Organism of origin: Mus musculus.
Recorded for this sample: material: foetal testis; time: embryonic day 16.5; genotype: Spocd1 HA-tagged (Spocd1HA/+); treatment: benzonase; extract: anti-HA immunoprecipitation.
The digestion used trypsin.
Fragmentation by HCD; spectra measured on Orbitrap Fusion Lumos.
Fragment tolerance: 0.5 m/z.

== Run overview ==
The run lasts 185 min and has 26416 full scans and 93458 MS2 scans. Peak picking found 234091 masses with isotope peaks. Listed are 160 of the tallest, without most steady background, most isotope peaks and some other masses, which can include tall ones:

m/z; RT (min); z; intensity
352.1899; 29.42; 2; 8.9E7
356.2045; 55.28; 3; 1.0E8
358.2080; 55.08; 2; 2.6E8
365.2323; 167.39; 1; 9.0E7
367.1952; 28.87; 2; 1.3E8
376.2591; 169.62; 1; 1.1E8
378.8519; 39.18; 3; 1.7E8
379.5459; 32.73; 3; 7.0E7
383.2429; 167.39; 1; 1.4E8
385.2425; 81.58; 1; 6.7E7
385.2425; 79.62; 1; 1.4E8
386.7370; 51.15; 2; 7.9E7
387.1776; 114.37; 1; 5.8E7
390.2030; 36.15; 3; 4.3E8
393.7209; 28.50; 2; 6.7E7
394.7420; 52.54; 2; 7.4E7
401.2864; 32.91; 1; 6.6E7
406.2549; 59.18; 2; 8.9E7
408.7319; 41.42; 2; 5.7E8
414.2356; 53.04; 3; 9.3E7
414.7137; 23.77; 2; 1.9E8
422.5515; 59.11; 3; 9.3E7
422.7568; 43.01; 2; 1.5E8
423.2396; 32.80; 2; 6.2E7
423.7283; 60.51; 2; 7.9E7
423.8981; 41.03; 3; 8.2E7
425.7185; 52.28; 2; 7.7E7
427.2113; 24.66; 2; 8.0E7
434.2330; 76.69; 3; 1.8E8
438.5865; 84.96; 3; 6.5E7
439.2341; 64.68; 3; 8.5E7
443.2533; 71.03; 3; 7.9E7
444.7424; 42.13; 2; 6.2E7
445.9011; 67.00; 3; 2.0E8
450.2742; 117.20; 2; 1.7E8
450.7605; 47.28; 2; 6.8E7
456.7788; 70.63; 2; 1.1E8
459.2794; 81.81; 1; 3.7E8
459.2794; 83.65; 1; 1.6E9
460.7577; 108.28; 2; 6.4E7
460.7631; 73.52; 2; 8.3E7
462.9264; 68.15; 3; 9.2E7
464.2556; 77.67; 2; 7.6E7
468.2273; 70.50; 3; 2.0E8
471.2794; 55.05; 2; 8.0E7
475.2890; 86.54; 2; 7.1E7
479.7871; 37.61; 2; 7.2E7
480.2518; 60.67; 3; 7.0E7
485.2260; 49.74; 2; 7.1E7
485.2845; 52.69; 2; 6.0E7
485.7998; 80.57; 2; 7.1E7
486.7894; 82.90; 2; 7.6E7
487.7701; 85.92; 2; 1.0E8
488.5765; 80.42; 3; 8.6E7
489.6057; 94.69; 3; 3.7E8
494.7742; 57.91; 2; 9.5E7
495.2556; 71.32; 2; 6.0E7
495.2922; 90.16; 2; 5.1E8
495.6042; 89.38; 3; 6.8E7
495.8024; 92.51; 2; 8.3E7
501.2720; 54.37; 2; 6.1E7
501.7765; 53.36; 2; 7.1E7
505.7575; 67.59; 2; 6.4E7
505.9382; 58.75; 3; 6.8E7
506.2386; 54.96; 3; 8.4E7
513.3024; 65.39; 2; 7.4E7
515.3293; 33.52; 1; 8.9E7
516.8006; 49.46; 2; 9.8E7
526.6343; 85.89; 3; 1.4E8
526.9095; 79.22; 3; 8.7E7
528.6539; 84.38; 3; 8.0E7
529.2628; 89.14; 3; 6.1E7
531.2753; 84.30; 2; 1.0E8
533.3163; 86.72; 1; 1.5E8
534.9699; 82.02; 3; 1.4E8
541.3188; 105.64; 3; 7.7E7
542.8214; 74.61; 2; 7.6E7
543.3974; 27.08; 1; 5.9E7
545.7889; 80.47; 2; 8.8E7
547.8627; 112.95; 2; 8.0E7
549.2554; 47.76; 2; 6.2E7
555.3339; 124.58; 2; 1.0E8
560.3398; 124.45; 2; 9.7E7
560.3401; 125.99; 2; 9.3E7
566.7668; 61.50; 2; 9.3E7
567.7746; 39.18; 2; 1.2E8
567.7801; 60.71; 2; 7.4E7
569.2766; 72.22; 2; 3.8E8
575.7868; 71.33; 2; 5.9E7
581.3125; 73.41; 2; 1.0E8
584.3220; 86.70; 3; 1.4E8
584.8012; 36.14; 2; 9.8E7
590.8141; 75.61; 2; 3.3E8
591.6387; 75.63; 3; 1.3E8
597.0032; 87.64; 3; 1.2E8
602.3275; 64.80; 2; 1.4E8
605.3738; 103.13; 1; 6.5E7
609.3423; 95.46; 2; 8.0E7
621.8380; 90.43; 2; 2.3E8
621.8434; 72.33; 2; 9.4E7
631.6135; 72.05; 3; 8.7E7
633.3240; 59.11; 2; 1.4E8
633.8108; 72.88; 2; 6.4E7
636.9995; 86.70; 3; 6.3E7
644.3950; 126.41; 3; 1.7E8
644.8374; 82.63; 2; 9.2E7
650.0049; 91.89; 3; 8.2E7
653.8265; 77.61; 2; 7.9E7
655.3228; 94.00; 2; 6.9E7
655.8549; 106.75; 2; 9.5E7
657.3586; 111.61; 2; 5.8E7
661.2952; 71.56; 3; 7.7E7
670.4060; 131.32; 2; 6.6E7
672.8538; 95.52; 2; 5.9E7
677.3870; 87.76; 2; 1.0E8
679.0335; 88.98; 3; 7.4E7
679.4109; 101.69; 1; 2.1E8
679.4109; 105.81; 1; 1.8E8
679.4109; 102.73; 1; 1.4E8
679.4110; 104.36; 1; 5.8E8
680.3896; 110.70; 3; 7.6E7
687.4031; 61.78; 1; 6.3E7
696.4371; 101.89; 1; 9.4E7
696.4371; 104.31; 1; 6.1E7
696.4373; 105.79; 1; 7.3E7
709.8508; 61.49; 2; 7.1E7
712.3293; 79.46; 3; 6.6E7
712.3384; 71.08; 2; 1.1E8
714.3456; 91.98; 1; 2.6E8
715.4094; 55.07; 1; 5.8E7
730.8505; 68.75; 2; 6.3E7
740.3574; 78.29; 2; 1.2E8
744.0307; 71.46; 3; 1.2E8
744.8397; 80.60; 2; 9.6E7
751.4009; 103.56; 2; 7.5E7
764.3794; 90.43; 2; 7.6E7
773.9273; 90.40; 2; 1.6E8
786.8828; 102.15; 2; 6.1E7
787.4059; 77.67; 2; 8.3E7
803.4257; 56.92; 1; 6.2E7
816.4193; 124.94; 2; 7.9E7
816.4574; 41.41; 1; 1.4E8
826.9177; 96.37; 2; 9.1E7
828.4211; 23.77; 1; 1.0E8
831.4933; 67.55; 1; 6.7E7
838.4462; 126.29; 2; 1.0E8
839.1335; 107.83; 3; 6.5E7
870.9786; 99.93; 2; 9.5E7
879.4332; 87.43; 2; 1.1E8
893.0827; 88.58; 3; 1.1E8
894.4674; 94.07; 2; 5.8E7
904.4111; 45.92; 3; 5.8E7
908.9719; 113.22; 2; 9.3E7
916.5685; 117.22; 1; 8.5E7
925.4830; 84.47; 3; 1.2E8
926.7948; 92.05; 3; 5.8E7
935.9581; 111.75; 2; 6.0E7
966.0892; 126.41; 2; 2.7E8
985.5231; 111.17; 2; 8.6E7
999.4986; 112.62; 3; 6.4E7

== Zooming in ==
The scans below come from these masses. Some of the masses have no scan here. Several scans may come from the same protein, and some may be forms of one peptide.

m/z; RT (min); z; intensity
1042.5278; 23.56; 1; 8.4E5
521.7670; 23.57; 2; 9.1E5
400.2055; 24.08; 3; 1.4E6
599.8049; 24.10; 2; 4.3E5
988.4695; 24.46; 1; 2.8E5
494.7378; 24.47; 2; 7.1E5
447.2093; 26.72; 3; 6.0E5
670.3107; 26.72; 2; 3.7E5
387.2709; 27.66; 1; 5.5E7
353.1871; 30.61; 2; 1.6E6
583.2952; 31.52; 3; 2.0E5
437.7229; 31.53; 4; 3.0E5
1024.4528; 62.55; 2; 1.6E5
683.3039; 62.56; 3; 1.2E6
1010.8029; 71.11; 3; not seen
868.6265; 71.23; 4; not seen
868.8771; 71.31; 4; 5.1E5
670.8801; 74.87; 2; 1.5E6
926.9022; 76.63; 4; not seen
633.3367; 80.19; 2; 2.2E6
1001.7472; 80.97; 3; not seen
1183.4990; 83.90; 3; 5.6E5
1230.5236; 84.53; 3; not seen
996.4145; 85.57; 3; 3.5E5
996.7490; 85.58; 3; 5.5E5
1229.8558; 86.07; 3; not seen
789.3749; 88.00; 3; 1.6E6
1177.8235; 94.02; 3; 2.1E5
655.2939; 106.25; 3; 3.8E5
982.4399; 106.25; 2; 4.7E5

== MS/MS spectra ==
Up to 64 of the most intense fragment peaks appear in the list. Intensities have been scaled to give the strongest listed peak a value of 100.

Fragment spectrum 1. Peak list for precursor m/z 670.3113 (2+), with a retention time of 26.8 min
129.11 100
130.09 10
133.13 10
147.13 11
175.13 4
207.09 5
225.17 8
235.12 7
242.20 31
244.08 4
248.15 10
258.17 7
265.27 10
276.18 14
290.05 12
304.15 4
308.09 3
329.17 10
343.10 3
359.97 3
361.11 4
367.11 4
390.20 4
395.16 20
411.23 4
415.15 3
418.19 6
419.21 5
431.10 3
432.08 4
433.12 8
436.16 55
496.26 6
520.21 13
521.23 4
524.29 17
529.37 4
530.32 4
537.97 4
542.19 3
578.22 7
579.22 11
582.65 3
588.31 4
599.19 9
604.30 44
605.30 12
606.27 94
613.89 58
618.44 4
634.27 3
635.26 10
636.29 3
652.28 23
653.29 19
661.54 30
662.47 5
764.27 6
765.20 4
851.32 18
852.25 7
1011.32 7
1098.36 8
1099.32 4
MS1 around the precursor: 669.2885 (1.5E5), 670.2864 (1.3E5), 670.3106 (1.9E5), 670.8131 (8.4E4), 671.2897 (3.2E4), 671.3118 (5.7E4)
Peptide candidates: {"LKSC[+57.0215]SEDGNTTK": 0.99}
Protein: Midasin (Mdn1, A2ANY6)
Ions assigned:
129.11 100 y(1)-H2O
130.09 10 none
133.13 10 none
147.13 11 y(1)
175.13 4 none
207.09 5 none
225.17 8 b(2)-NH3
235.12 7 none
242.20 31 b(2)
244.08 4 none
248.15 10 y(2)
258.17 7 none
265.27 10 none
276.18 14 none
290.05 12 none
304.15 4 none
308.09 3 none
329.17 10 b(3)
343.10 3 none
359.97 3 none
361.11 4 none
367.11 4 none
390.20 4 none
395.16 20 none
411.23 4 none
415.15 3 none
418.19 6 none
419.21 5 none
431.10 3 none
432.08 4 none
433.12 8 none
436.16 55 none
496.26 6 none
520.21 13 y(5)
521.23 4 y(5) iso1
524.29 17 none
529.37 4 none
530.32 4 none
537.97 4 none
542.19 3 none
578.22 7 none
579.22 11 none
582.65 3 none
588.31 4 none
599.19 9 none
604.30 44 none
605.30 12 none
606.27 94 none
613.89 58 y(11)++
618.44 4 none
634.27 3 none
635.26 10 y(6)
636.29 3 y(6) iso1
652.28 23 none
653.29 19 none
661.54 30 prec-H2O++
662.47 5 none
764.27 6 y(7)
765.20 4 y(7) iso1
851.32 18 y(8)
852.25 7 y(8) iso1
1011.32 7 y(9)
1098.36 8 y(10)
1099.32 4 y(10) iso1

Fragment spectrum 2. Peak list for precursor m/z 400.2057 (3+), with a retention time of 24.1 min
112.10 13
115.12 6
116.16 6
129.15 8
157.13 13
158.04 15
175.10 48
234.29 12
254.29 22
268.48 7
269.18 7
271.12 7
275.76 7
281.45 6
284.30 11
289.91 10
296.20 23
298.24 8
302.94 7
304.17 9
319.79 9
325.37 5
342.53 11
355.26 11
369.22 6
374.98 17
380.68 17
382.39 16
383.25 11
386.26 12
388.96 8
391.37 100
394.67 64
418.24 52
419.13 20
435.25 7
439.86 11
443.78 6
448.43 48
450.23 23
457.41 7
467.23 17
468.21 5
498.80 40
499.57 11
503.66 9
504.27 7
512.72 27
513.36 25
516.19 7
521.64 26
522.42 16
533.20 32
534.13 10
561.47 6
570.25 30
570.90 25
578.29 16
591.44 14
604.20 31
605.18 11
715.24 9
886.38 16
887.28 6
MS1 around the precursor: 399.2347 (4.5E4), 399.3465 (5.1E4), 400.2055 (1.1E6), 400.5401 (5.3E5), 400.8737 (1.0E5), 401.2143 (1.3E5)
Peptide candidates: {"RRPGQADNER": 0.99}
Protein: Midasin (Mdn1, A2ANY6)
Ions assigned:
112.10 13 none
115.12 6 none
116.16 6 none
129.15 8 a(1)
157.13 13 y(1)-H2O or b(2)++
158.04 15 y(1)-NH3
175.10 48 y(1)
234.29 12 b(4)++
254.29 22 none
268.48 7 none
269.18 7 none
271.12 7 none
275.76 7 none
281.45 6 none
284.30 11 none
289.91 10 none
296.20 23 b(2)-NH3
298.24 8 b(5)++
302.94 7 none
304.17 9 y(2)
319.79 9 none
325.37 5 none
342.53 11 none
355.26 11 none
369.22 6 none
374.98 17 none
380.68 17 none
382.39 16 b(7)-H2O++ or a(3)
383.25 11 none
386.26 12 y(7)-H2O++
388.96 8 none
391.37 100 b(7)++
394.67 64 none
418.24 52 y(3)
419.13 20 y(3) iso1
435.25 7 none
439.86 11 none
443.78 6 y(8)++
448.43 48 b(8)++
450.23 23 b(4)-NH3
457.41 7 none
467.23 17 b(4)
468.21 5 b(4) iso1
498.80 40 none
499.57 11 none
503.66 9 none
504.27 7 none
512.72 27 b(9)++ or y(9)-H2O++
513.36 25 none
516.19 7 y(4)-NH3
521.64 26 y(9)++
522.42 16 none
533.20 32 y(4)
534.13 10 y(4) iso1
561.47 6 none
570.25 30 none
570.90 25 none
578.29 16 none
591.44 14 none
604.20 31 y(5)
605.18 11 y(5) iso1
715.24 9 y(6)-NH3
886.38 16 y(8)
887.28 6 y(8) iso1

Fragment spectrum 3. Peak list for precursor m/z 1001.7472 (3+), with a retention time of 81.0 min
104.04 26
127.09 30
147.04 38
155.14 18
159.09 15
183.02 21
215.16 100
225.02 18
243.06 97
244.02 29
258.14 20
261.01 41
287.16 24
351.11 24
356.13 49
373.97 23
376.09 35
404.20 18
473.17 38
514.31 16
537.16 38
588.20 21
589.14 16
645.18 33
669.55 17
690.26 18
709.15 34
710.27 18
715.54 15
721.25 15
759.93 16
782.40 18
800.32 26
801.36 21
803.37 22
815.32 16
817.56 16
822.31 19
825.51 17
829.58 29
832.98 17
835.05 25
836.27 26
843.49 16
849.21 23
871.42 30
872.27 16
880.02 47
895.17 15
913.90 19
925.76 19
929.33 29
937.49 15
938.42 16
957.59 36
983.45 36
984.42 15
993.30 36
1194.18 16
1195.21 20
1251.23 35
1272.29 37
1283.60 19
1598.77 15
Peptide candidates: {"ELMEDSAGEGATQFHDYEGGGIGDGEGM[+15.9949]K": 0.90}
Protein: Midasin (Mdn1, A2ANY6)
Ions assigned:
104.04 26 immonium M
127.09 30 none
147.04 38 y(1)
155.14 18 none
159.09 15 none
183.02 21 none
215.16 100 a(2)
225.02 18 b(2)-H2O
243.06 97 b(2)
244.02 29 none
258.14 20 none
261.01 41 none
287.16 24 none
351.11 24 y(3)
356.13 49 b(3)-H2O
373.97 23 b(3)
376.09 35 none
404.20 18 none
473.17 38 none
514.31 16 none
537.16 38 y(5)
588.20 21 none
589.14 16 none
645.18 33 none
669.55 17 none
690.26 18 none
709.15 34 y(7)
710.27 18 y(7) iso1
715.54 15 none
721.25 15 none
759.93 16 none
782.40 18 none
800.32 26 none
801.36 21 none
803.37 22 none
815.32 16 b(8)-H2O
817.56 16 none
822.31 19 y(8)
825.51 17 none
829.58 29 none
832.98 17 none
835.05 25 none
836.27 26 none
843.49 16 none
849.21 23 none
871.42 30 none
872.27 16 none
880.02 47 none
895.17 15 none
913.90 19 none
925.76 19 none
929.33 29 none
937.49 15 none
938.42 16 none
957.59 36 y(18)++
983.45 36 none
984.42 15 none
993.30 36 y(11)
1194.18 16 none
1195.21 20 none
1251.23 35 y(25)++
1272.29 37 none
1283.60 19 none
1598.77 15 none

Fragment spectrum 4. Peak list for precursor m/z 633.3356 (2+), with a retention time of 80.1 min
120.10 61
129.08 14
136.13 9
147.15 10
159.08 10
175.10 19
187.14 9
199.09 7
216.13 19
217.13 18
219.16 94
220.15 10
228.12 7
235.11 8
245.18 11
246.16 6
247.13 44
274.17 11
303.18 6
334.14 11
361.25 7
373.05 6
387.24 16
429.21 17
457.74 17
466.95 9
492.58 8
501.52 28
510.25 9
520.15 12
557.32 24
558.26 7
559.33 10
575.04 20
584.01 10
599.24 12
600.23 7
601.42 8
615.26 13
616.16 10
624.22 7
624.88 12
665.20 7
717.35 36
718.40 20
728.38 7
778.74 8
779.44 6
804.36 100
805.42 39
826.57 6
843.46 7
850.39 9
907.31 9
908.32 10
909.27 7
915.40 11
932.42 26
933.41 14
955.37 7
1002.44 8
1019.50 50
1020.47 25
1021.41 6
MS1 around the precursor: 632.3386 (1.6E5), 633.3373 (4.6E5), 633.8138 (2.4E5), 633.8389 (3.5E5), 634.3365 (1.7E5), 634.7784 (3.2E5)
Peptide candidates: {"VFSQSC[+57.0215]GLLVR": 0.99}
Protein: Midasin (Mdn1, A2ANY6)
Ions assigned:
120.10 61 immonium F
129.08 14 none
136.13 9 none
147.15 10 none
159.08 10 none
175.10 19 y(1)
187.14 9 none
199.09 7 none
216.13 19 none
217.13 18 none
219.16 94 a(2)
220.15 10 none
228.12 7 none
235.11 8 none
245.18 11 none
246.16 6 none
247.13 44 b(2)
274.17 11 y(2)
303.18 6 none
334.14 11 b(3)
361.25 7 none
373.05 6 none
387.24 16 y(3)
429.21 17 none
457.74 17 none
466.95 9 y(8)++
492.58 8 none
501.52 28 none
510.25 9 y(9)++
520.15 12 none
557.32 24 y(5)
558.26 7 y(5) iso1
559.33 10 none
575.04 20 none
584.01 10 y(10)++
599.24 12 none
600.23 7 none
601.42 8 none
615.26 13 none
616.16 10 none
624.22 7 prec-H2O++
624.88 12 none
665.20 7 none
717.35 36 y(6)
718.40 20 y(6) iso1
728.38 7 none
778.74 8 none
779.44 6 none
804.36 100 y(7)
805.42 39 y(7) iso1
826.57 6 none
843.46 7 none
850.39 9 none
907.31 9 none
908.32 10 none
909.27 7 none
915.40 11 y(8)-NH3
932.42 26 y(8)
933.41 14 y(8) iso1
955.37 7 none
1002.44 8 y(9)-NH3
1019.50 50 y(9)
1020.47 25 y(9) iso1
1021.41 6 none

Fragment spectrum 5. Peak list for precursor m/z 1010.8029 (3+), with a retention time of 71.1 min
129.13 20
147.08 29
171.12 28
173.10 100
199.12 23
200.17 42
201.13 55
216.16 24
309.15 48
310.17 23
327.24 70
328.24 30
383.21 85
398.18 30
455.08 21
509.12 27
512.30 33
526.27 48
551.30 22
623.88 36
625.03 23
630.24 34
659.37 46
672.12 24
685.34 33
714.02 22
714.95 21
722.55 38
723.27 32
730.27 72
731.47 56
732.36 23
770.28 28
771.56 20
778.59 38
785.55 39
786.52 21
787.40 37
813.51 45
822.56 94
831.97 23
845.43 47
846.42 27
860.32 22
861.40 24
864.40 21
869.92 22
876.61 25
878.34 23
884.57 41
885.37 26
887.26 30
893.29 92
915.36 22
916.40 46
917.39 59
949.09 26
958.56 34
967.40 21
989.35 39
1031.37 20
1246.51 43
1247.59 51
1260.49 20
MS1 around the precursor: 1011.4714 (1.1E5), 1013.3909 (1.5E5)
Peptide candidates: {"TVGTDRETEQEPTQAQVEDADAFEHVK": 0.99}
Protein: Midasin (Mdn1, A2ANY6)
Ions assigned:
129.13 20 y(1)-H2O
147.08 29 y(1)
171.12 28 none
173.10 100 a(2)
199.12 23 none
200.17 42 none
201.13 55 b(2)
216.16 24 none
309.15 48 none
310.17 23 none
327.24 70 none
328.24 30 none
383.21 85 y(3)
398.18 30 none
455.08 21 none
509.12 27 none
512.30 33 y(4)
526.27 48 none
551.30 22 none
623.88 36 b(11)++
625.03 23 none
630.24 34 b(6)
659.37 46 y(5)
672.12 24 none
685.34 33 none
714.02 22 b(13)-H2O++
714.95 21 none
722.55 38 none
723.27 32 b(13)++
730.27 72 y(6)
731.47 56 none
732.36 23 none
770.28 28 none
771.56 20 none
778.59 38 none
785.55 39 none
786.52 21 none
787.40 37 none
813.51 45 b(15)-H2O++
822.56 94 b(15)++
831.97 23 none
845.43 47 y(7)
846.42 27 y(7) iso1
860.32 22 b(8)
861.40 24 none
864.40 21 none
869.92 22 none
876.61 25 none
878.34 23 none
884.57 41 none
885.37 26 none
887.26 30 none
893.29 92 y(16)++
915.36 22 none
916.40 46 y(8)
917.39 59 none
949.09 26 none
958.56 34 none
967.40 21 none
989.35 39 b(9)
1031.37 20 y(9)
1246.51 43 b(11)
1247.59 51 none
1260.49 20 b(23)++

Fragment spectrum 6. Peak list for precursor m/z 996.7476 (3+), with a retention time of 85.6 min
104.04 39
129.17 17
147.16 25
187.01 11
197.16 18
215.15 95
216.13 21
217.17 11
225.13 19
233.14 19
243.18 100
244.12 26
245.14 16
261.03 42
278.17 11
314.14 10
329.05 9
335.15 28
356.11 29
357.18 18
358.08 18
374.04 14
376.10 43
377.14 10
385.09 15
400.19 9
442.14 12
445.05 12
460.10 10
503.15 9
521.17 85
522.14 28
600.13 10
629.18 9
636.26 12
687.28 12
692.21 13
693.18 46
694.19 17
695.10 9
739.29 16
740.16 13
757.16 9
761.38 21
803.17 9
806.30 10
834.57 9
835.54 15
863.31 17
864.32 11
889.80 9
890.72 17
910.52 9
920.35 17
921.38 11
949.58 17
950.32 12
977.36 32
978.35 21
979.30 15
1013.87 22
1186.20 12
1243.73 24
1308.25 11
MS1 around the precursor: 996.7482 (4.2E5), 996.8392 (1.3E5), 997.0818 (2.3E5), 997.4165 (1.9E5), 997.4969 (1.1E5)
Peptide candidates: {"ELMEDSAGEGATQFHDYEGGGIGDGEGMK at M+1": 0.85}
Protein: Midasin (Mdn1, A2ANY6)
Ions assigned:
104.04 39 immonium M
129.17 17 none
147.16 25 y(1)
187.01 11 none
197.16 18 none
215.15 95 a(2)
216.13 21 none
217.17 11 none
225.13 19 b(2)-H2O
233.14 19 none
243.18 100 b(2)
244.12 26 none
245.14 16 none
261.03 42 y(5)++ or y(2)-NH3
278.17 11 y(2)
314.14 10 none
329.05 9 none
335.15 28 y(3)
356.11 29 b(3)-H2O
357.18 18 none
358.08 18 none
374.04 14 b(3)
376.10 43 none
377.14 10 none
385.09 15 none
400.19 9 none
442.14 12 none
445.05 12 none
460.10 10 none
503.15 9 b(4)
521.17 85 y(5)
522.14 28 y(5) iso1
600.13 10 none
629.18 9 none
636.26 12 y(6)
687.28 12 b(6)-H2O
692.21 13 none
693.18 46 y(7)
694.19 17 y(7) iso1
695.10 9 none
739.29 16 none
740.16 13 none
757.16 9 none
761.38 21 y(15)++
803.17 9 none
806.30 10 y(8)
834.57 9 none
835.54 15 none
863.31 17 y(9)
864.32 11 y(9) iso1
889.80 9 none
890.72 17 none
910.52 9 none
920.35 17 y(10)
921.38 11 y(10) iso1
949.58 17 y(18)++
950.32 12 none
977.36 32 y(11)
978.35 21 y(11) iso1
979.30 15 none
1013.87 22 y(20)++
1186.20 12 none
1243.73 24 none
1308.25 11 none

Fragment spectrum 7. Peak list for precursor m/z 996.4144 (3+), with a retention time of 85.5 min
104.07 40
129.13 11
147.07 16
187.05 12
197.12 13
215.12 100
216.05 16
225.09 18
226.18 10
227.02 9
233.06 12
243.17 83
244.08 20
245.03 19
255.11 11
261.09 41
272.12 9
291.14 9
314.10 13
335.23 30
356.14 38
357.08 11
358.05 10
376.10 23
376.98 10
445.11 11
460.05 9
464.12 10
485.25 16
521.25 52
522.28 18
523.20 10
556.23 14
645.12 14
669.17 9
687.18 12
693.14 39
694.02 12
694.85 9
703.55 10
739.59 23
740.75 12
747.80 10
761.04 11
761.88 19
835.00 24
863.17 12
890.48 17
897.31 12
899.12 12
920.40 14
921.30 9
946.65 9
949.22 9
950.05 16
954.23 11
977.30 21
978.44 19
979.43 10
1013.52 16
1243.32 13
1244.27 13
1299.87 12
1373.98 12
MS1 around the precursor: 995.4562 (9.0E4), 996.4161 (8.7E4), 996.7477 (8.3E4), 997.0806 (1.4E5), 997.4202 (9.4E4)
Relative to scan 3, the neutral mass is about 16.00 Da lighter. Recurring here: scan 3's b(2) and y(1). Moved by the same mass, divided by the ion's charge: scan 3's y(3) to 335.23, y(5) to 521.25, y(11) to 977.30, y(25)++ to 1243.32.
Peptide candidates: {"ELMEDSAGEGATQFHDYEGGGIGDGEGMK": 0.99}
Protein: Midasin (Mdn1, A2ANY6)
Ions assigned:
104.07 40 immonium M
129.13 11 y(1)-H2O
147.07 16 y(1)
187.05 12 none
197.12 13 none
215.12 100 a(2)
216.05 16 none
225.09 18 b(2)-H2O
226.18 10 none
227.02 9 none
233.06 12 none
243.17 83 b(2)
244.08 20 none
245.03 19 none
255.11 11 none
261.09 41 y(5)++ or y(2)-NH3
272.12 9 none
291.14 9 none
314.10 13 none
335.23 30 y(3)
356.14 38 b(3)-H2O
357.08 11 b(3)-H2O iso1
358.05 10 none
376.10 23 none
376.98 10 none
445.11 11 none
460.05 9 none
464.12 10 y(4)
485.25 16 b(4)-H2O
521.25 52 y(5)
522.28 18 y(5) iso1
523.20 10 none
556.23 14 none
645.12 14 none
669.17 9 none
687.18 12 b(6)-H2O
693.14 39 y(7) or y(14)++
694.02 12 none
694.85 9 none
703.55 10 none
739.59 23 none
740.75 12 none
747.80 10 none
761.04 11 none
761.88 19 none
835.00 24 y(16)++
863.17 12 y(9)
890.48 17 none
897.31 12 none
899.12 12 y(17)++
920.40 14 y(10)
921.30 9 y(10) iso1
946.65 9 none
949.22 9 none
950.05 16 none
954.23 11 none
977.30 21 y(11)
978.44 19 none
979.43 10 none
1013.52 16 y(20)++
1243.32 13 y(25)++
1244.27 13 none
1299.87 12 none
1373.98 12 none

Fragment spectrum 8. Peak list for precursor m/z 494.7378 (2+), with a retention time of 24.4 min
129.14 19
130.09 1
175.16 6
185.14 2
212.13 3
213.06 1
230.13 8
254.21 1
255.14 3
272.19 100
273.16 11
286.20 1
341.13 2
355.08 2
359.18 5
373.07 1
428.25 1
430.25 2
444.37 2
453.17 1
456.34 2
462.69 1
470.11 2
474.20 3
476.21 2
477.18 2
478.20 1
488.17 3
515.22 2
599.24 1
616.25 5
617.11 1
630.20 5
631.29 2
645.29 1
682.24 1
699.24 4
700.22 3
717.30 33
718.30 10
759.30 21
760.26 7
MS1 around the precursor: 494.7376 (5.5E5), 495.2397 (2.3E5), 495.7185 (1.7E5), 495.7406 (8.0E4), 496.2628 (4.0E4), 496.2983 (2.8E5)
Peptide candidates: {"TKEDQDPR": 0.99}
Protein: Midasin (Mdn1, A2ANY6)
Ions assigned:
129.14 19 none
130.09 1 none
175.16 6 y(1)
185.14 2 none
212.13 3 b(2)-H2O
213.06 1 none
230.13 8 b(2)
254.21 1 none
255.14 3 y(2)-NH3
272.19 100 y(2)
273.16 11 none
286.20 1 none
341.13 2 b(3)-H2O
355.08 2 none
359.18 5 b(3)
373.07 1 none
428.25 1 none
430.25 2 none
444.37 2 none
453.17 1 none
456.34 2 none
462.69 1 none
470.11 2 none
474.20 3 b(4)
476.21 2 none
477.18 2 none
478.20 1 none
488.17 3 none
515.22 2 y(4)
599.24 1 none
616.25 5 none
617.11 1 none
630.20 5 y(5)
631.29 2 y(5) iso1
645.29 1 none
682.24 1 none
699.24 4 b(6)-H2O
700.22 3 none
717.30 33 b(6)
718.30 10 b(6) iso1
759.30 21 y(6)
760.26 7 y(6) iso1

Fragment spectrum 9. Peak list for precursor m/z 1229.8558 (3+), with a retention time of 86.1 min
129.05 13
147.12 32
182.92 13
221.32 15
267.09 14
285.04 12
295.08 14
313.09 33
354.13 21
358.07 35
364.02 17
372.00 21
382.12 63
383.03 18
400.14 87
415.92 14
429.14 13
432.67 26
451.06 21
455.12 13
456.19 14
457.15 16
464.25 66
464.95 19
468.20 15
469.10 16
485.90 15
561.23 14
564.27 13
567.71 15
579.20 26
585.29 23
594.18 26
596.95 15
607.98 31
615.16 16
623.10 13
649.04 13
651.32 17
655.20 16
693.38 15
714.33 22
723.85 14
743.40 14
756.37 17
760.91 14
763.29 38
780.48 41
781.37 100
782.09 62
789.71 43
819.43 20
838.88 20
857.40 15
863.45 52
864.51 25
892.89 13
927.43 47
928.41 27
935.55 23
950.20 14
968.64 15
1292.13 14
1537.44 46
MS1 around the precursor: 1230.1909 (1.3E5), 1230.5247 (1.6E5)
Peptide candidates: {"[-17.0265]-QGSGSSQPMEVQEGYGFGSDDPYSSAEPHVSGM[+15.9949]KR": 0.90}
Protein: Transcription intermediary factor 1-beta (Trim28, Q62318)
Ions assigned:
129.05 13 none
147.12 32 none
182.92 13 none
221.32 15 none
267.09 14 none
285.04 12 a(4) or y(2)-H2O
295.08 14 b(4)-H2O
313.09 33 b(4)
354.13 21 none
358.07 35 none
364.02 17 none
372.00 21 none
382.12 63 b(5)-H2O
383.03 18 b(5)-H2O iso1
400.14 87 b(5)
415.92 14 y(7)++
429.14 13 none
432.67 26 none
451.06 21 none
455.12 13 none
456.19 14 none
457.15 16 none
464.25 66 y(8)++
464.95 19 none
468.20 15 none
469.10 16 b(6)-H2O
485.90 15 none
561.23 14 none
564.27 13 y(10)++
567.71 15 none
579.20 26 none
585.29 23 none
594.18 26 y(5)
596.95 15 none
607.98 31 y(11)++
615.16 16 b(7)
623.10 13 none
649.04 13 none
651.32 17 y(12)++
655.20 16 none
693.38 15 y(6)
714.33 22 y(20)+++
723.85 14 none
743.40 14 none
756.37 17 none
760.91 14 none
763.29 38 none
780.48 41 none
781.37 100 y(14)++
782.09 62 none
789.71 43 none
819.43 20 none
838.88 20 y(15)++
857.40 15 none
863.45 52 none
864.51 25 none
892.89 13 none
927.43 47 y(8)
928.41 27 y(8) iso1
935.55 23 none
950.20 14 none
968.64 15 y(18)++
1292.13 14 none
1537.44 46 y(28)++

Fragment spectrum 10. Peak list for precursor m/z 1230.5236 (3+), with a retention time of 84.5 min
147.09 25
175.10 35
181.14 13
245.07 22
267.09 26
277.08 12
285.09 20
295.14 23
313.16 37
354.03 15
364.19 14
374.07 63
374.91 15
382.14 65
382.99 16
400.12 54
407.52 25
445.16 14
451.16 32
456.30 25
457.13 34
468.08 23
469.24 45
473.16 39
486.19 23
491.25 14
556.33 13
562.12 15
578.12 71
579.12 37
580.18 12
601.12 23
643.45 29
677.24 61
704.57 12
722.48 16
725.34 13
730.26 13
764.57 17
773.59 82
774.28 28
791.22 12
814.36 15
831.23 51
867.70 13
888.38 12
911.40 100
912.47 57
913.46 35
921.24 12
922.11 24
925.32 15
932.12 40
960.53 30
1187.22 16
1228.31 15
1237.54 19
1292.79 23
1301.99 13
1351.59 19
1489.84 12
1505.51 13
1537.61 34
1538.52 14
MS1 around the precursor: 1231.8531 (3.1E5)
Peptide candidates: {"QGSGSSQPMEVQ[+0.9840]EGYGFGSDDPYSSAEPHVSGMKR": 0.25, "QGSGSSQ[+0.9840]PMEVQEGYGFGSDDPYSSAEPHVSGMKR": 0.20, "Q[+0.9840]GSGSSQPMEVQEGYGFGSDDPYSSAEPHVSGMKR": 0.05, "QGSGSSQPMEVQEGYGFGSDDPYSSAEPHVSGMKR at M+1": 0.05}
Protein: Transcription intermediary factor 1-beta (Trim28, Q62318), if the peptide is right
Ions assigned (best match):
147.09 25 none
175.10 35 y(1)
181.14 13 none
245.07 22 a(3)
267.09 26 none
277.08 12 none
285.09 20 y(2)-H2O
295.14 23 none
313.16 37 none
354.03 15 none
364.19 14 none
374.07 63 none
374.91 15 none
382.14 65 none
382.99 16 none
400.12 54 none
407.52 25 none
445.16 14 none
451.16 32 none
456.30 25 y(8)++
457.13 34 none
468.08 23 none
469.24 45 none
473.16 39 y(4)-H2O
486.19 23 b(6)-H2O
491.25 14 y(4)
556.33 13 y(10)++
562.12 15 none
578.12 71 y(5)
579.12 37 none
580.18 12 none
601.12 23 none
643.45 29 y(12)++
677.24 61 y(6)
704.57 12 none
722.48 16 none
725.34 13 none
730.26 13 none
764.57 17 none
773.59 82 y(14)++
774.28 28 none
791.22 12 none
814.36 15 y(7)
831.23 51 none
867.70 13 none
888.38 12 y(16)++
911.40 100 y(8)
912.47 57 y(8) iso1
913.46 35 none
921.24 12 none
922.11 24 none
925.32 15 none
932.12 40 y(17)++
960.53 30 y(18)++
1187.22 16 none
1228.31 15 none
1237.54 19 none
1292.79 23 none
1301.99 13 y(24)++
1351.59 19 y(25)++
1489.84 12 none
1505.51 13 none
1537.61 34 none
1538.52 14 none

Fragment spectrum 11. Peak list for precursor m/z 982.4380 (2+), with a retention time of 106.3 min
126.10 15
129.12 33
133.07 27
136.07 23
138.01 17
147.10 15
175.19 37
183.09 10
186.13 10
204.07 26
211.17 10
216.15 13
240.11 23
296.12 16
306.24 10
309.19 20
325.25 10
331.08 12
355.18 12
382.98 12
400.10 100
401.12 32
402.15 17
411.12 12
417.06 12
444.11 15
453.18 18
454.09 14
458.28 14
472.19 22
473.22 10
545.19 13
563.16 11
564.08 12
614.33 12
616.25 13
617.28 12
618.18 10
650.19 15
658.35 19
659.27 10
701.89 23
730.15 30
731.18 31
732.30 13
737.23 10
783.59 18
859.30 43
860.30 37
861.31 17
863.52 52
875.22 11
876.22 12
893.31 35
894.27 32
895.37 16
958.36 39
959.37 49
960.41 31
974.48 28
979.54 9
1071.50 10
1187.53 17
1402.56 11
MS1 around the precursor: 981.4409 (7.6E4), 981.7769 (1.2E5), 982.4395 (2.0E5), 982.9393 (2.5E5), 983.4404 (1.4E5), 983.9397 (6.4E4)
Peptide candidates: {"[-17.0265]-QQC[+57.0215]YSKDIVENYFMR": 0.99}
Protein: Transcription intermediary factor 1-beta (Trim28, Q62318)
Ions assigned:
126.10 15 none
129.12 33 none
133.07 27 none
136.07 23 immonium Y
138.01 17 none
147.10 15 none
175.19 37 y(1)
183.09 10 none
186.13 10 none
204.07 26 none
211.17 10 none
216.15 13 none
240.11 23 b(2)
296.12 16 none
306.24 10 y(2)
309.19 20 none
325.25 10 none
331.08 12 none
355.18 12 none
382.98 12 b(3)-NH3
400.10 100 b(3)
401.12 32 b(3) iso1
402.15 17 none
411.12 12 none
417.06 12 none
444.11 15 none
453.18 18 y(3)
454.09 14 none
458.28 14 none
472.19 22 none
473.22 10 none
545.19 13 b(4)-H2O
563.16 11 b(4)
564.08 12 none
614.33 12 none
616.25 13 y(4)
617.28 12 none
618.18 10 none
650.19 15 b(5)
658.35 19 none
659.27 10 none
701.89 23 none
730.15 30 y(5)
731.18 31 none
732.30 13 none
737.23 10 none
783.59 18 none
859.30 43 y(6)
860.30 37 none
861.31 17 none
863.52 52 none
875.22 11 b(7)-H2O
876.22 12 b(7)-NH3
893.31 35 b(7)
894.27 32 none
895.37 16 none
958.36 39 y(7)
959.37 49 none
960.41 31 none
974.48 28 none
979.54 9 none
1071.50 10 y(8)
1187.53 17 none
1402.56 11 none

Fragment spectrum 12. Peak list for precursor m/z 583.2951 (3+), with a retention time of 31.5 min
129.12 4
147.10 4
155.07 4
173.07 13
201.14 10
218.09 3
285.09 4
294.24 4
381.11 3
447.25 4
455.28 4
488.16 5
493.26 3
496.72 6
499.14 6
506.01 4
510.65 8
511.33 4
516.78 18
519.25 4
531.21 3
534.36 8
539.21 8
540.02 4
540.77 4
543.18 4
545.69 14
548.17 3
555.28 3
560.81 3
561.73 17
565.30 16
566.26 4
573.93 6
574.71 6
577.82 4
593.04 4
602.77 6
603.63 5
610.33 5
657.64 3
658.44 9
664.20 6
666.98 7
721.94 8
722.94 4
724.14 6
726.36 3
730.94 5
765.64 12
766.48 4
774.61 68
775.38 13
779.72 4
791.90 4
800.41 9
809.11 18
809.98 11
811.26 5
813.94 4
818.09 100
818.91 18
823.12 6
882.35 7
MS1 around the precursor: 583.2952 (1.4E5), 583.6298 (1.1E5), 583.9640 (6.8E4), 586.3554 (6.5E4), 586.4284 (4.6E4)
Peptide candidates: {"LSSQQHTNKNTQSFK": 0.99}
Protein: Midasin (Mdn1, A2ANY6)
Ions assigned:
129.12 4 none
147.10 4 y(1)
155.07 4 none
173.07 13 a(2)
201.14 10 b(2)
218.09 3 none
285.09 4 none
294.24 4 y(2)
381.11 3 y(3)
447.25 4 none
455.28 4 none
488.16 5 none
493.26 3 none
496.72 6 none
499.14 6 none
506.01 4 none
510.65 8 none
511.33 4 none
516.78 18 y(13)+++
519.25 4 none
531.21 3 none
534.36 8 y(9)++
539.21 8 none
540.02 4 none
540.77 4 none
543.18 4 none
545.69 14 y(14)+++
548.17 3 none
555.28 3 none
560.81 3 none
561.73 17 none
565.30 16 none
566.26 4 none
573.93 6 none
574.71 6 none
577.82 4 none
593.04 4 none
602.77 6 y(10)++
603.63 5 none
610.33 5 y(5)
657.64 3 none
658.44 9 none
664.20 6 none
666.98 7 y(11)++
721.94 8 none
722.94 4 none
724.14 6 none
726.36 3 none
730.94 5 y(12)++
765.64 12 y(13)-H2O++
766.48 4 none
774.61 68 y(13)++
775.38 13 none
779.72 4 none
791.90 4 none
800.41 9 none
809.11 18 y(14)-H2O++
809.98 11 none
811.26 5 none
813.94 4 none
818.09 100 y(14)++
818.91 18 none
823.12 6 none
882.35 7 none

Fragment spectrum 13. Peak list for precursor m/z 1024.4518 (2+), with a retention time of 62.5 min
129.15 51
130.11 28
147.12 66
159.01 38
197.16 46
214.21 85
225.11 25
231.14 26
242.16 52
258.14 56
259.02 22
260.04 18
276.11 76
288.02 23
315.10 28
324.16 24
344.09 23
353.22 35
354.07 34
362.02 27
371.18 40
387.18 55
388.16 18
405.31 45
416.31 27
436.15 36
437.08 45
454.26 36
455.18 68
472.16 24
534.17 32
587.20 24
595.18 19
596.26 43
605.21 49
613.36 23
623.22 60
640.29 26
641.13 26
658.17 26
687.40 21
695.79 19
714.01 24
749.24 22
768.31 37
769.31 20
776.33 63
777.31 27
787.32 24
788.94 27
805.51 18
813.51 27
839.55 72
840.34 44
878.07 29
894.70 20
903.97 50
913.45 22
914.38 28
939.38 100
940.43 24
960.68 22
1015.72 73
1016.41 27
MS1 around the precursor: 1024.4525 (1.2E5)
Peptide candidates: {"QLETWQAHDYGNAEEEK": 0.99}
Protein: Midasin (Mdn1, A2ANY6)
Ions assigned:
129.15 51 y(1)-H2O
130.11 28 none
147.12 66 y(1)
159.01 38 immonium W
197.16 46 none
214.21 85 a(2)
225.11 25 b(2)-NH3
231.14 26 none
242.16 52 b(2)
258.14 56 none
259.02 22 none
260.04 18 none
276.11 76 y(2)
288.02 23 none
315.10 28 none
324.16 24 none
344.09 23 none
353.22 35 b(3)-H2O
354.07 34 none
362.02 27 none
371.18 40 b(3)
387.18 55 none
388.16 18 none
405.31 45 y(3)
416.31 27 none
436.15 36 none
437.08 45 none
454.26 36 b(4)-H2O
455.18 68 b(4)-NH3
472.16 24 b(4)
534.17 32 y(4)
587.20 24 y(5)-H2O or y(10)-H2O++
595.18 19 none
596.26 43 y(10)++
605.21 49 y(5)
613.36 23 none
623.22 60 none
640.29 26 b(5)-H2O
641.13 26 none
658.17 26 b(5)
687.40 21 none
695.79 19 y(12)++
714.01 24 none
749.24 22 none
768.31 37 b(6)-H2O
769.31 20 none
776.33 63 y(7)
777.31 27 y(7) iso1
787.32 24 none
788.94 27 y(13)++
805.51 18 none
813.51 27 none
839.55 72 y(14)++
840.34 44 none
878.07 29 none
894.70 20 none
903.97 50 y(15)++
913.45 22 none
914.38 28 none
939.38 100 y(8)
940.43 24 y(8) iso1
960.68 22 y(16)++
1015.72 73 prec-H2O++
1016.41 27 none

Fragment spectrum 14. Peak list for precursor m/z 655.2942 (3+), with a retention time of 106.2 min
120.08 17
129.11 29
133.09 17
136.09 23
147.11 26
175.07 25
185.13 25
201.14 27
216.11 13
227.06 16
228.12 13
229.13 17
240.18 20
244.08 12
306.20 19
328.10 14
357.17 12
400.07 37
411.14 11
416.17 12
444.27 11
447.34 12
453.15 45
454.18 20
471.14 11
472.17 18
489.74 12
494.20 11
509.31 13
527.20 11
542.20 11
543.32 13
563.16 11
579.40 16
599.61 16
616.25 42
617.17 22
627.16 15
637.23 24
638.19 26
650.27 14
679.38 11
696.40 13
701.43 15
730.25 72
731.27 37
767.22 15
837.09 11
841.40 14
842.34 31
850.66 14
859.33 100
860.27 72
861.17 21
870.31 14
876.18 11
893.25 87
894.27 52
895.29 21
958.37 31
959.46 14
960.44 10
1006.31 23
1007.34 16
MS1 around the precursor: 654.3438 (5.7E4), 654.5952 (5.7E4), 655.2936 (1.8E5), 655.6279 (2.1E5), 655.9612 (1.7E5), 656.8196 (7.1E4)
The same neutral mass as scan 11, in a different charge state and at about the same time. The peaks in common include scan 11's b(7), y(1), y(2), y(3), y(4), y(5), y(6) and y(7).
Peptide candidates: {"[-17.0265]-QQC[+57.0215]YSKDIVENYFMR": 0.99}
Protein: Transcription intermediary factor 1-beta (Trim28, Q62318)
Ions assigned:
120.08 17 immonium F
129.11 29 none
133.09 17 none
136.09 23 immonium Y
147.11 26 none
175.07 25 y(1)
185.13 25 none
201.14 27 none
216.11 13 none
227.06 16 y(3)++
228.12 13 none
229.13 17 none
240.18 20 b(2)
244.08 12 none
306.20 19 y(2)
328.10 14 none
357.17 12 none
400.07 37 b(3)
411.14 11 none
416.17 12 none
444.27 11 none
447.34 12 b(7)++
453.15 45 y(3)
454.18 20 none
471.14 11 none
472.17 18 none
489.74 12 none
494.20 11 none
509.31 13 none
527.20 11 none
542.20 11 none
543.32 13 none
563.16 11 b(4)
579.40 16 none
599.61 16 none
616.25 42 y(4)
617.17 22 y(4) iso1
627.16 15 none
637.23 24 none
638.19 26 none
650.27 14 b(5)
679.38 11 none
696.40 13 none
701.43 15 y(11)++
730.25 72 y(5)
731.27 37 y(5) iso1
767.22 15 none
837.09 11 none
841.40 14 none
842.34 31 none
850.66 14 none
859.33 100 y(6)
860.27 72 none
861.17 21 none
870.31 14 none
876.18 11 none
893.25 87 b(7)
894.27 52 b(7) iso1
895.29 21 none
958.37 31 y(7)
959.46 14 y(7) iso1
960.44 10 none
1006.31 23 b(8)
1007.34 16 b(8) iso1

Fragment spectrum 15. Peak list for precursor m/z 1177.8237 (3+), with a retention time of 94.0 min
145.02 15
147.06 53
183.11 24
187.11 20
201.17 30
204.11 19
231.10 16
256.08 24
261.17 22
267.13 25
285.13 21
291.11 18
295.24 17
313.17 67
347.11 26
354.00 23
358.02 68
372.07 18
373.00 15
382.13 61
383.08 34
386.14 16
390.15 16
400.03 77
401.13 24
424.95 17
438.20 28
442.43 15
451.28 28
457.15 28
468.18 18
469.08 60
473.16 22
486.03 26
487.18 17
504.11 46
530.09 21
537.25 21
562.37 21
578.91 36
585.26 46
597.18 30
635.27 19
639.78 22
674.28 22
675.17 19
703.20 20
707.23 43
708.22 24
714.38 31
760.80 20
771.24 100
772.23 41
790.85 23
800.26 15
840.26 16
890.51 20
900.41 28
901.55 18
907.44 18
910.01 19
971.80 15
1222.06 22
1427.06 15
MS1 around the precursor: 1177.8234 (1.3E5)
Relative to scan 9, the neutral mass is about 156.10 Da lighter. Recurring here: scan 9's b(4) and b(5). Shifted by that mass, divided by the ion's charge: scan 9's y(5) to 438.20 (y(4) here), y(6) to 537.25 (y(5) here), y(8) to 771.24 (y(7) here), y(8)++ to 386.14 (y(7)++ here), y(15)++ to 760.80 (y(14)++ here).
Peptide candidates: {"[-17.0265]-QGSGSSQPMEVQEGYGFGSDDPYSSAEPHVSGM[+15.9949]K": 0.90}
Protein: Transcription intermediary factor 1-beta (Trim28, Q62318)
Ions assigned:
145.02 15 none
147.06 53 y(1)
183.11 24 none
187.11 20 none
201.17 30 none
204.11 19 none
231.10 16 none
256.08 24 b(3)
261.17 22 none
267.13 25 none
285.13 21 a(4)
291.11 18 none
295.24 17 none
313.17 67 b(4)
347.11 26 none
354.00 23 none
358.02 68 none
372.07 18 a(5)
373.00 15 none
382.13 61 b(5)-H2O
383.08 34 none
386.14 16 y(7)++
390.15 16 none
400.03 77 b(5)
401.13 24 b(5) iso1
424.95 17 none
438.20 28 y(4)
442.43 15 none
451.28 28 none
457.15 28 none
468.18 18 none
469.08 60 b(6)-H2O
473.16 22 none
486.03 26 none
487.18 17 none
504.11 46 none
530.09 21 none
537.25 21 y(5)
562.37 21 none
578.91 36 none
585.26 46 none
597.18 30 b(7)-H2O
635.27 19 none
639.78 22 none
674.28 22 y(6)
675.17 19 none
703.20 20 none
707.23 43 none
708.22 24 none
714.38 31 none
760.80 20 y(14)++
771.24 100 y(7)
772.23 41 y(7) iso1
790.85 23 none
800.26 15 none
840.26 16 none
890.51 20 y(17)++
900.41 28 y(8)
901.55 18 y(8) iso1
907.44 18 none
910.01 19 none
971.80 15 none
1222.06 22 y(23)-H2O++
1427.06 15 none

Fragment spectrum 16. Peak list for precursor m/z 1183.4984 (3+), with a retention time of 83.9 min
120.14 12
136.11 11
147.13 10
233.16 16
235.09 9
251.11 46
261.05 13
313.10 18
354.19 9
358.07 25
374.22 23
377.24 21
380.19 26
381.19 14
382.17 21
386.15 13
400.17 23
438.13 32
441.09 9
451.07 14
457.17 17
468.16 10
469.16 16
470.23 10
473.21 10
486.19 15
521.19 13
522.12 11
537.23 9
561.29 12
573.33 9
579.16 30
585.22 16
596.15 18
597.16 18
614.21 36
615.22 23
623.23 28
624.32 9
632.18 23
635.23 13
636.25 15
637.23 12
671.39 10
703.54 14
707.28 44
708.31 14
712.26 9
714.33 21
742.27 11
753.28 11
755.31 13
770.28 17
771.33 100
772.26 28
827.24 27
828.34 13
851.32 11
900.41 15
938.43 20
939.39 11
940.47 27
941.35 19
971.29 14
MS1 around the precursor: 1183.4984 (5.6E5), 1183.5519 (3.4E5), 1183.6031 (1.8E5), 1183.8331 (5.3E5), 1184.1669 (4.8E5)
Relative to scan 15, the neutral mass is about 17.02 Da heavier. The peaks in common include that scan's y(1), y(4), y(5), y(7) and y(8).
Peptide candidates: {"QGSGSSQPMEVQEGYGFGSDDPYSSAEPHVSGM[+15.9949]K": 0.90}
Protein: Transcription intermediary factor 1-beta (Trim28, Q62318)
Ions assigned:
120.14 12 immonium F
136.11 11 immonium Y
147.13 10 y(1)
233.16 16 none
235.09 9 none
251.11 46 none
261.05 13 none
313.10 18 b(4)-NH3
354.19 9 none
358.07 25 none
374.22 23 none
377.24 21 none
380.19 26 none
381.19 14 none
382.17 21 none
386.15 13 none
400.17 23 none
438.13 32 y(4)
441.09 9 none
451.07 14 none
457.17 17 none
468.16 10 none
469.16 16 none
470.23 10 none
473.21 10 none
486.19 15 b(6)-H2O or y(9)++
521.19 13 none
522.12 11 none
537.23 9 y(5)
561.29 12 none
573.33 9 y(11)++
579.16 30 none
585.22 16 none
596.15 18 none
597.16 18 none
614.21 36 b(7)-H2O
615.22 23 none
623.23 28 none
624.32 9 none
632.18 23 b(7)
635.23 13 none
636.25 15 none
637.23 12 none
671.39 10 none
703.54 14 none
707.28 44 none
708.31 14 none
712.26 9 b(8)-NH3
714.33 21 none
742.27 11 none
753.28 11 y(7)-H2O
755.31 13 none
770.28 17 none
771.33 100 y(7)
772.26 28 y(7) iso1
827.24 27 none
828.34 13 none
851.32 11 none
900.41 15 y(8)
938.43 20 none
939.39 11 none
940.47 27 none
941.35 19 none
971.29 14 y(9) or b(10)-H2O

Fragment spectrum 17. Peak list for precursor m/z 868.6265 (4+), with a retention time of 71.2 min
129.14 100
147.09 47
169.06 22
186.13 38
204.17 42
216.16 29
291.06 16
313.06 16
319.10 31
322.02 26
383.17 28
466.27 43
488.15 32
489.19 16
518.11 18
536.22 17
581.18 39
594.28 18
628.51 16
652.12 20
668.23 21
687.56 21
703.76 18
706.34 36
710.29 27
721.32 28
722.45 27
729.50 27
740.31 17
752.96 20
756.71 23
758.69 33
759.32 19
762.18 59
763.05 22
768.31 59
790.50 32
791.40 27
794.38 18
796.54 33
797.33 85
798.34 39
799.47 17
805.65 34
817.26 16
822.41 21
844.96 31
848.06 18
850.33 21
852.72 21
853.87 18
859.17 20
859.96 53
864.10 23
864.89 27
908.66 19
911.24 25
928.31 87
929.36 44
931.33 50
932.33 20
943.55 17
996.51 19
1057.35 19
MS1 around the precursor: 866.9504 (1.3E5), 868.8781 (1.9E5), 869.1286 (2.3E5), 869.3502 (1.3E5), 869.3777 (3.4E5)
Peptide candidates: {"GQEKDEEDLDSKPDTKGEDNAIEMSEDFDGK": 0.99}
Protein: Midasin (Mdn1, A2ANY6)
Ions assigned:
129.14 100 y(1)-H2O
147.09 47 y(1)
169.06 22 b(2)-NH3
186.13 38 b(2) or y(2)-H2O
204.17 42 y(2)
216.16 29 none
291.06 16 none
313.06 16 none
319.10 31 y(3)
322.02 26 none
383.17 28 none
466.27 43 y(4)
488.15 32 none
489.19 16 none
518.11 18 none
536.22 17 none
581.18 39 y(5)
594.28 18 none
628.51 16 none
652.12 20 none
668.23 21 none
687.56 21 none
703.76 18 none
706.34 36 b(19)+++
710.29 27 y(6)
721.32 28 none
722.45 27 none
729.50 27 none
740.31 17 none
752.96 20 none
756.71 23 none
758.69 33 none
759.32 19 none
762.18 59 none
763.05 22 none
768.31 59 b(21)+++
790.50 32 none
791.40 27 none
794.38 18 none
796.54 33 none
797.33 85 y(7)
798.34 39 y(7) iso1
799.47 17 none
805.65 34 b(22)+++
817.26 16 none
822.41 21 none
844.96 31 none
848.06 18 none
850.33 21 none
852.72 21 none
853.87 18 none
859.17 20 none
859.96 53 none
864.10 23 prec-H2O++++
864.89 27 none
908.66 19 b(16)++
911.24 25 none
928.31 87 y(8)
929.36 44 y(8) iso1
931.33 50 b(8)
932.33 20 b(8) iso1
943.55 17 y(17)++
996.51 19 none
1057.35 19 y(9)

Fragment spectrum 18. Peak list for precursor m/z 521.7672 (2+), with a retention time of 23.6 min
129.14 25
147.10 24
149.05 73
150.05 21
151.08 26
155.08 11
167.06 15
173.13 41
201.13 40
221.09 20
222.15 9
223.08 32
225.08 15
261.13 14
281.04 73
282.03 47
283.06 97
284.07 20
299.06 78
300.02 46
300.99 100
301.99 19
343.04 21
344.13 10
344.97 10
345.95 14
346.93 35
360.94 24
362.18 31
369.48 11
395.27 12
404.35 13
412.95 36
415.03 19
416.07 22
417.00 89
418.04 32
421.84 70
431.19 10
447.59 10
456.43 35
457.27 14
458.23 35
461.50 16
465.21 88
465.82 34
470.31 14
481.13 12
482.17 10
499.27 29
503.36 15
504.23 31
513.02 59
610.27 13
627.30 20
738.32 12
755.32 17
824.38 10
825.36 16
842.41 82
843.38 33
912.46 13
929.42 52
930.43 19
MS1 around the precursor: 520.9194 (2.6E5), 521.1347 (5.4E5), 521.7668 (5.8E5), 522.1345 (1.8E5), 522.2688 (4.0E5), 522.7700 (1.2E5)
Against scan 12, this peptide measures about 705.34 Da lighter. Recurring here: that scan's b(2) and y(1). Moved by the same mass, divided by the ion's charge: that scan's y(13)++ to 421.84 (y(7)++ here), y(14)++ to 465.21 (y(8)++ here).
Peptide candidates: {"LSSQQHTNK": 0.99}
Protein: Midasin (Mdn1, A2ANY6)
Ions assigned:
129.14 25 y(1)-H2O
147.10 24 y(1)
149.05 73 none
150.05 21 none
151.08 26 none
155.08 11 none
167.06 15 none
173.13 41 a(2)
201.13 40 b(2)
221.09 20 none
222.15 9 none
223.08 32 none
225.08 15 none
261.13 14 y(2)
281.04 73 none
282.03 47 none
283.06 97 none
284.07 20 none
299.06 78 none
300.02 46 none
300.99 100 none
301.99 19 none
343.04 21 none
344.13 10 none
344.97 10 none
345.95 14 none
346.93 35 none
360.94 24 none
362.18 31 y(3)
369.48 11 none
395.27 12 none
404.35 13 none
412.95 36 none
415.03 19 none
416.07 22 b(4)
417.00 89 none
418.04 32 none
421.84 70 y(7)++
431.19 10 none
447.59 10 none
456.43 35 none
457.27 14 none
458.23 35 none
461.50 16 none
465.21 88 y(8)++
465.82 34 none
470.31 14 none
481.13 12 none
482.17 10 none
499.27 29 y(4)
503.36 15 none
504.23 31 none
513.02 59 prec-H2O++
610.27 13 y(5)-NH3
627.30 20 y(5)
738.32 12 y(6)-NH3
755.32 17 y(6)
824.38 10 y(7)-H2O
825.36 16 y(7)-NH3
842.41 82 y(7)
843.38 33 y(7) iso1
912.46 13 y(8)-NH3
929.42 52 y(8)
930.43 19 y(8) iso1

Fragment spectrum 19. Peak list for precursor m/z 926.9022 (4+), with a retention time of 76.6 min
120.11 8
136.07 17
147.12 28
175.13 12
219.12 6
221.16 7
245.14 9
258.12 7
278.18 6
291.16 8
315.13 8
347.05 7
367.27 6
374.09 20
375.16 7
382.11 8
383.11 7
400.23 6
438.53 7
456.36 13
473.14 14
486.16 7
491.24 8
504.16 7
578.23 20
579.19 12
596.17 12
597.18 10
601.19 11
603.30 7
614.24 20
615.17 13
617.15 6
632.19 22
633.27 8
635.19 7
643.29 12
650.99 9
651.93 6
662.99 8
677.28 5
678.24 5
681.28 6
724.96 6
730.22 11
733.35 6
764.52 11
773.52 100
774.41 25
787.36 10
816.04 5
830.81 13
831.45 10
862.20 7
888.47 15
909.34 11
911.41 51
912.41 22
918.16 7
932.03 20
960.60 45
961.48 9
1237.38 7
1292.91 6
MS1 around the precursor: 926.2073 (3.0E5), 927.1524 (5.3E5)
Peptide candidates: {"QGSGSSQPM[+15.9949]EVQEGYGFGSDDPYSSAEPHVSGMKR": 0.99}
Protein: Transcription intermediary factor 1-beta (Trim28, Q62318)
Ions assigned:
120.11 8 immonium F
136.07 17 immonium Y
147.12 28 none
175.13 12 y(1)
219.12 6 none
221.16 7 none
245.14 9 a(3)
258.12 7 none
278.18 6 none
291.16 8 none
315.13 8 none
347.05 7 none
367.27 6 none
374.09 20 none
375.16 7 none
382.11 8 none
383.11 7 none
400.23 6 b(5)-NH3
438.53 7 none
456.36 13 y(8)++
473.14 14 y(4)-H2O
486.16 7 b(6)-H2O
491.24 8 y(4)
504.16 7 b(6)
578.23 20 y(5)
579.19 12 none
596.17 12 none
597.18 10 none
601.19 11 none
603.30 7 none
614.24 20 b(7)-H2O
615.17 13 none
617.15 6 none
632.19 22 b(7)
633.27 8 b(7) iso1
635.19 7 none
643.29 12 y(12)++
650.99 9 none
651.93 6 none
662.99 8 none
677.28 5 y(6)
678.24 5 none
681.28 6 none
724.96 6 y(13)++
730.22 11 none
733.35 6 none
764.52 11 none
773.52 100 y(14)++
774.41 25 none
787.36 10 none
816.04 5 none
830.81 13 y(15)++
831.45 10 none
862.20 7 none
888.47 15 y(16)++
909.34 11 none
911.41 51 y(8)
912.41 22 y(8) iso1
918.16 7 none
932.03 20 y(17)++
960.60 45 y(18)++
961.48 9 none
1237.38 7 none
1292.91 6 none

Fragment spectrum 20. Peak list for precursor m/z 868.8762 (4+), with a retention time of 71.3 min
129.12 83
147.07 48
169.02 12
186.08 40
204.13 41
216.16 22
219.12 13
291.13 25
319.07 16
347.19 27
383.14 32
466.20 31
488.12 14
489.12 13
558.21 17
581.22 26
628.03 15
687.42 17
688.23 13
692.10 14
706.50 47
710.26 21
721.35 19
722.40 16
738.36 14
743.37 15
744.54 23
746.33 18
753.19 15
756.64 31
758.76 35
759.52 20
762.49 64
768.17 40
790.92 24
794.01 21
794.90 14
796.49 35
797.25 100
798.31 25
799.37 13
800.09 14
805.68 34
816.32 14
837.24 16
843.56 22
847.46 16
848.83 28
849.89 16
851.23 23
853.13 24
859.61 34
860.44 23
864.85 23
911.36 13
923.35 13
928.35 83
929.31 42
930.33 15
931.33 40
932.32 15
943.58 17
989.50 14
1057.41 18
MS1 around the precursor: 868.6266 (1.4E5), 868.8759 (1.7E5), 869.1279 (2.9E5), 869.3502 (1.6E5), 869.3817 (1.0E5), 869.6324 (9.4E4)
Peptide candidates: {"GQEKDEEDLDSKPDTKGEDNAIEMSEDFDGK at M+1": 0.98}
Protein: Midasin (Mdn1, A2ANY6)
Ions assigned:
129.12 83 y(1)-H2O
147.07 48 y(1)
169.02 12 b(2)-NH3
186.08 40 b(2)
204.13 41 y(2)
216.16 22 none
219.12 13 none
291.13 25 y(5)++
319.07 16 y(3)
347.19 27 none
383.14 32 none
466.20 31 y(4)
488.12 14 none
489.12 13 none
558.21 17 b(5)
581.22 26 y(5)
628.03 15 none
687.42 17 none
688.23 13 none
692.10 14 none
706.50 47 b(19)+++
710.26 21 y(6)
721.35 19 none
722.40 16 none
738.36 14 none
743.37 15 none
744.54 23 none
746.33 18 none
753.19 15 none
756.64 31 none
758.76 35 none
759.52 20 none
762.49 64 none
768.17 40 b(21)+++
790.92 24 none
794.01 21 b(14)++
794.90 14 none
796.49 35 none
797.25 100 y(7)
798.31 25 none
799.37 13 none
800.09 14 none
805.68 34 b(22)+++
816.32 14 b(7)
837.24 16 none
843.56 22 none
847.46 16 none
848.83 28 none
849.89 16 none
851.23 23 none
853.13 24 none
859.61 34 none
860.44 23 none
864.85 23 none
911.36 13 y(8)-NH3
923.35 13 none
928.35 83 y(8)
929.31 42 y(8) iso1
930.33 15 none
931.33 40 b(8)
932.32 15 b(8) iso1
943.58 17 y(17)++
989.50 14 none
1057.41 18 y(9)

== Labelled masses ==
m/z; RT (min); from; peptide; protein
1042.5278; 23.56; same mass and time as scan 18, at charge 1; LSSQQHTNK; Mdn1
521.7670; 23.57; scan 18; LSSQQHTNK; Mdn1
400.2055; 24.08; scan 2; RRPGQADNER; Mdn1
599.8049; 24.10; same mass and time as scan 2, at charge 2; RRPGQADNER; Mdn1
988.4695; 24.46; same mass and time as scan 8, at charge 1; TKEDQDPR; Mdn1
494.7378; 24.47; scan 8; TKEDQDPR; Mdn1
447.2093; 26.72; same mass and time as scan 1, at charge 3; LKSC[+57.0215]SEDGNTTK; Mdn1
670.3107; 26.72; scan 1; LKSC[+57.0215]SEDGNTTK; Mdn1
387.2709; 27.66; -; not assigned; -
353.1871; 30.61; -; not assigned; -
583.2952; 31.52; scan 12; LSSQQHTNKNTQSFK; Mdn1
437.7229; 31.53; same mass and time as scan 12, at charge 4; LSSQQHTNKNTQSFK; Mdn1
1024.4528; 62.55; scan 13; QLETWQAHDYGNAEEEK; Mdn1
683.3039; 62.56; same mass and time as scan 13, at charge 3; QLETWQAHDYGNAEEEK; Mdn1
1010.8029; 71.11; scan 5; TVGTDRETEQEPTQAQVEDADAFEHVK; Mdn1
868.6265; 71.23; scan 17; GQEKDEEDLDSKPDTKGEDNAIEMSEDFDGK; Mdn1
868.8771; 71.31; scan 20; GQEKDEEDLDSKPDTKGEDNAIEMSEDFDGK at M+1; Mdn1
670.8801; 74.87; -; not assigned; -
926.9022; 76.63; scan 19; QGSGSSQPM[+15.9949]EVQEGYGFGSDDPYSSAEPHVSGMKR; Trim28
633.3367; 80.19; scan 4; VFSQSC[+57.0215]GLLVR; Mdn1
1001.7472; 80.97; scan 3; ELMEDSAGEGATQFHDYEGGGIGDGEGM[+15.9949]K; Mdn1
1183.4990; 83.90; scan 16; QGSGSSQPMEVQEGYGFGSDDPYSSAEPHVSGM[+15.9949]K; Trim28
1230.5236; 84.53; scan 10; QGSGSSQPMEVQ[+0.9840]EGYGFGSDDPYSSAEPHVSGMKR (only a guess); Trim28, if the peptide is right
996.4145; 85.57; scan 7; ELMEDSAGEGATQFHDYEGGGIGDGEGMK; Mdn1
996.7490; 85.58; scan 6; ELMEDSAGEGATQFHDYEGGGIGDGEGMK at M+1; Mdn1
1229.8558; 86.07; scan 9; [-17.0265]-QGSGSSQPMEVQEGYGFGSDDPYSSAEPHVSGM[+15.9949]KR; Trim28
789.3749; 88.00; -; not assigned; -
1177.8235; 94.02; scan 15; [-17.0265]-QGSGSSQPMEVQEGYGFGSDDPYSSAEPHVSGM[+15.9949]K; Trim28
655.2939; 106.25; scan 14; [-17.0265]-QQC[+57.0215]YSKDIVENYFMR; Trim28
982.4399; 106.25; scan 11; [-17.0265]-QQC[+57.0215]YSKDIVENYFMR; Trim28

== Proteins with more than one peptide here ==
- Scans 1, 2, 3, 4, 5, 6, 7, 8, 12, 13, 17, 18 and 20: 10 peptides of Midasin (Mdn1, A2ANY6). These scans cover residues 4581-4592, 4595-4605, 4655-4683, 4702-4732, 5081-5105, 5120-5146, 5227-5234 and 5284-5300 of its 5589 residues.
- Scans 9, 11, 14, 15, 16 and 19: 3 peptides of Transcription intermediary factor 1-beta (Trim28, Q62318). These scans cover residues 123-137 and 436-470 of its 834 residues. Scan 10 may belong here too.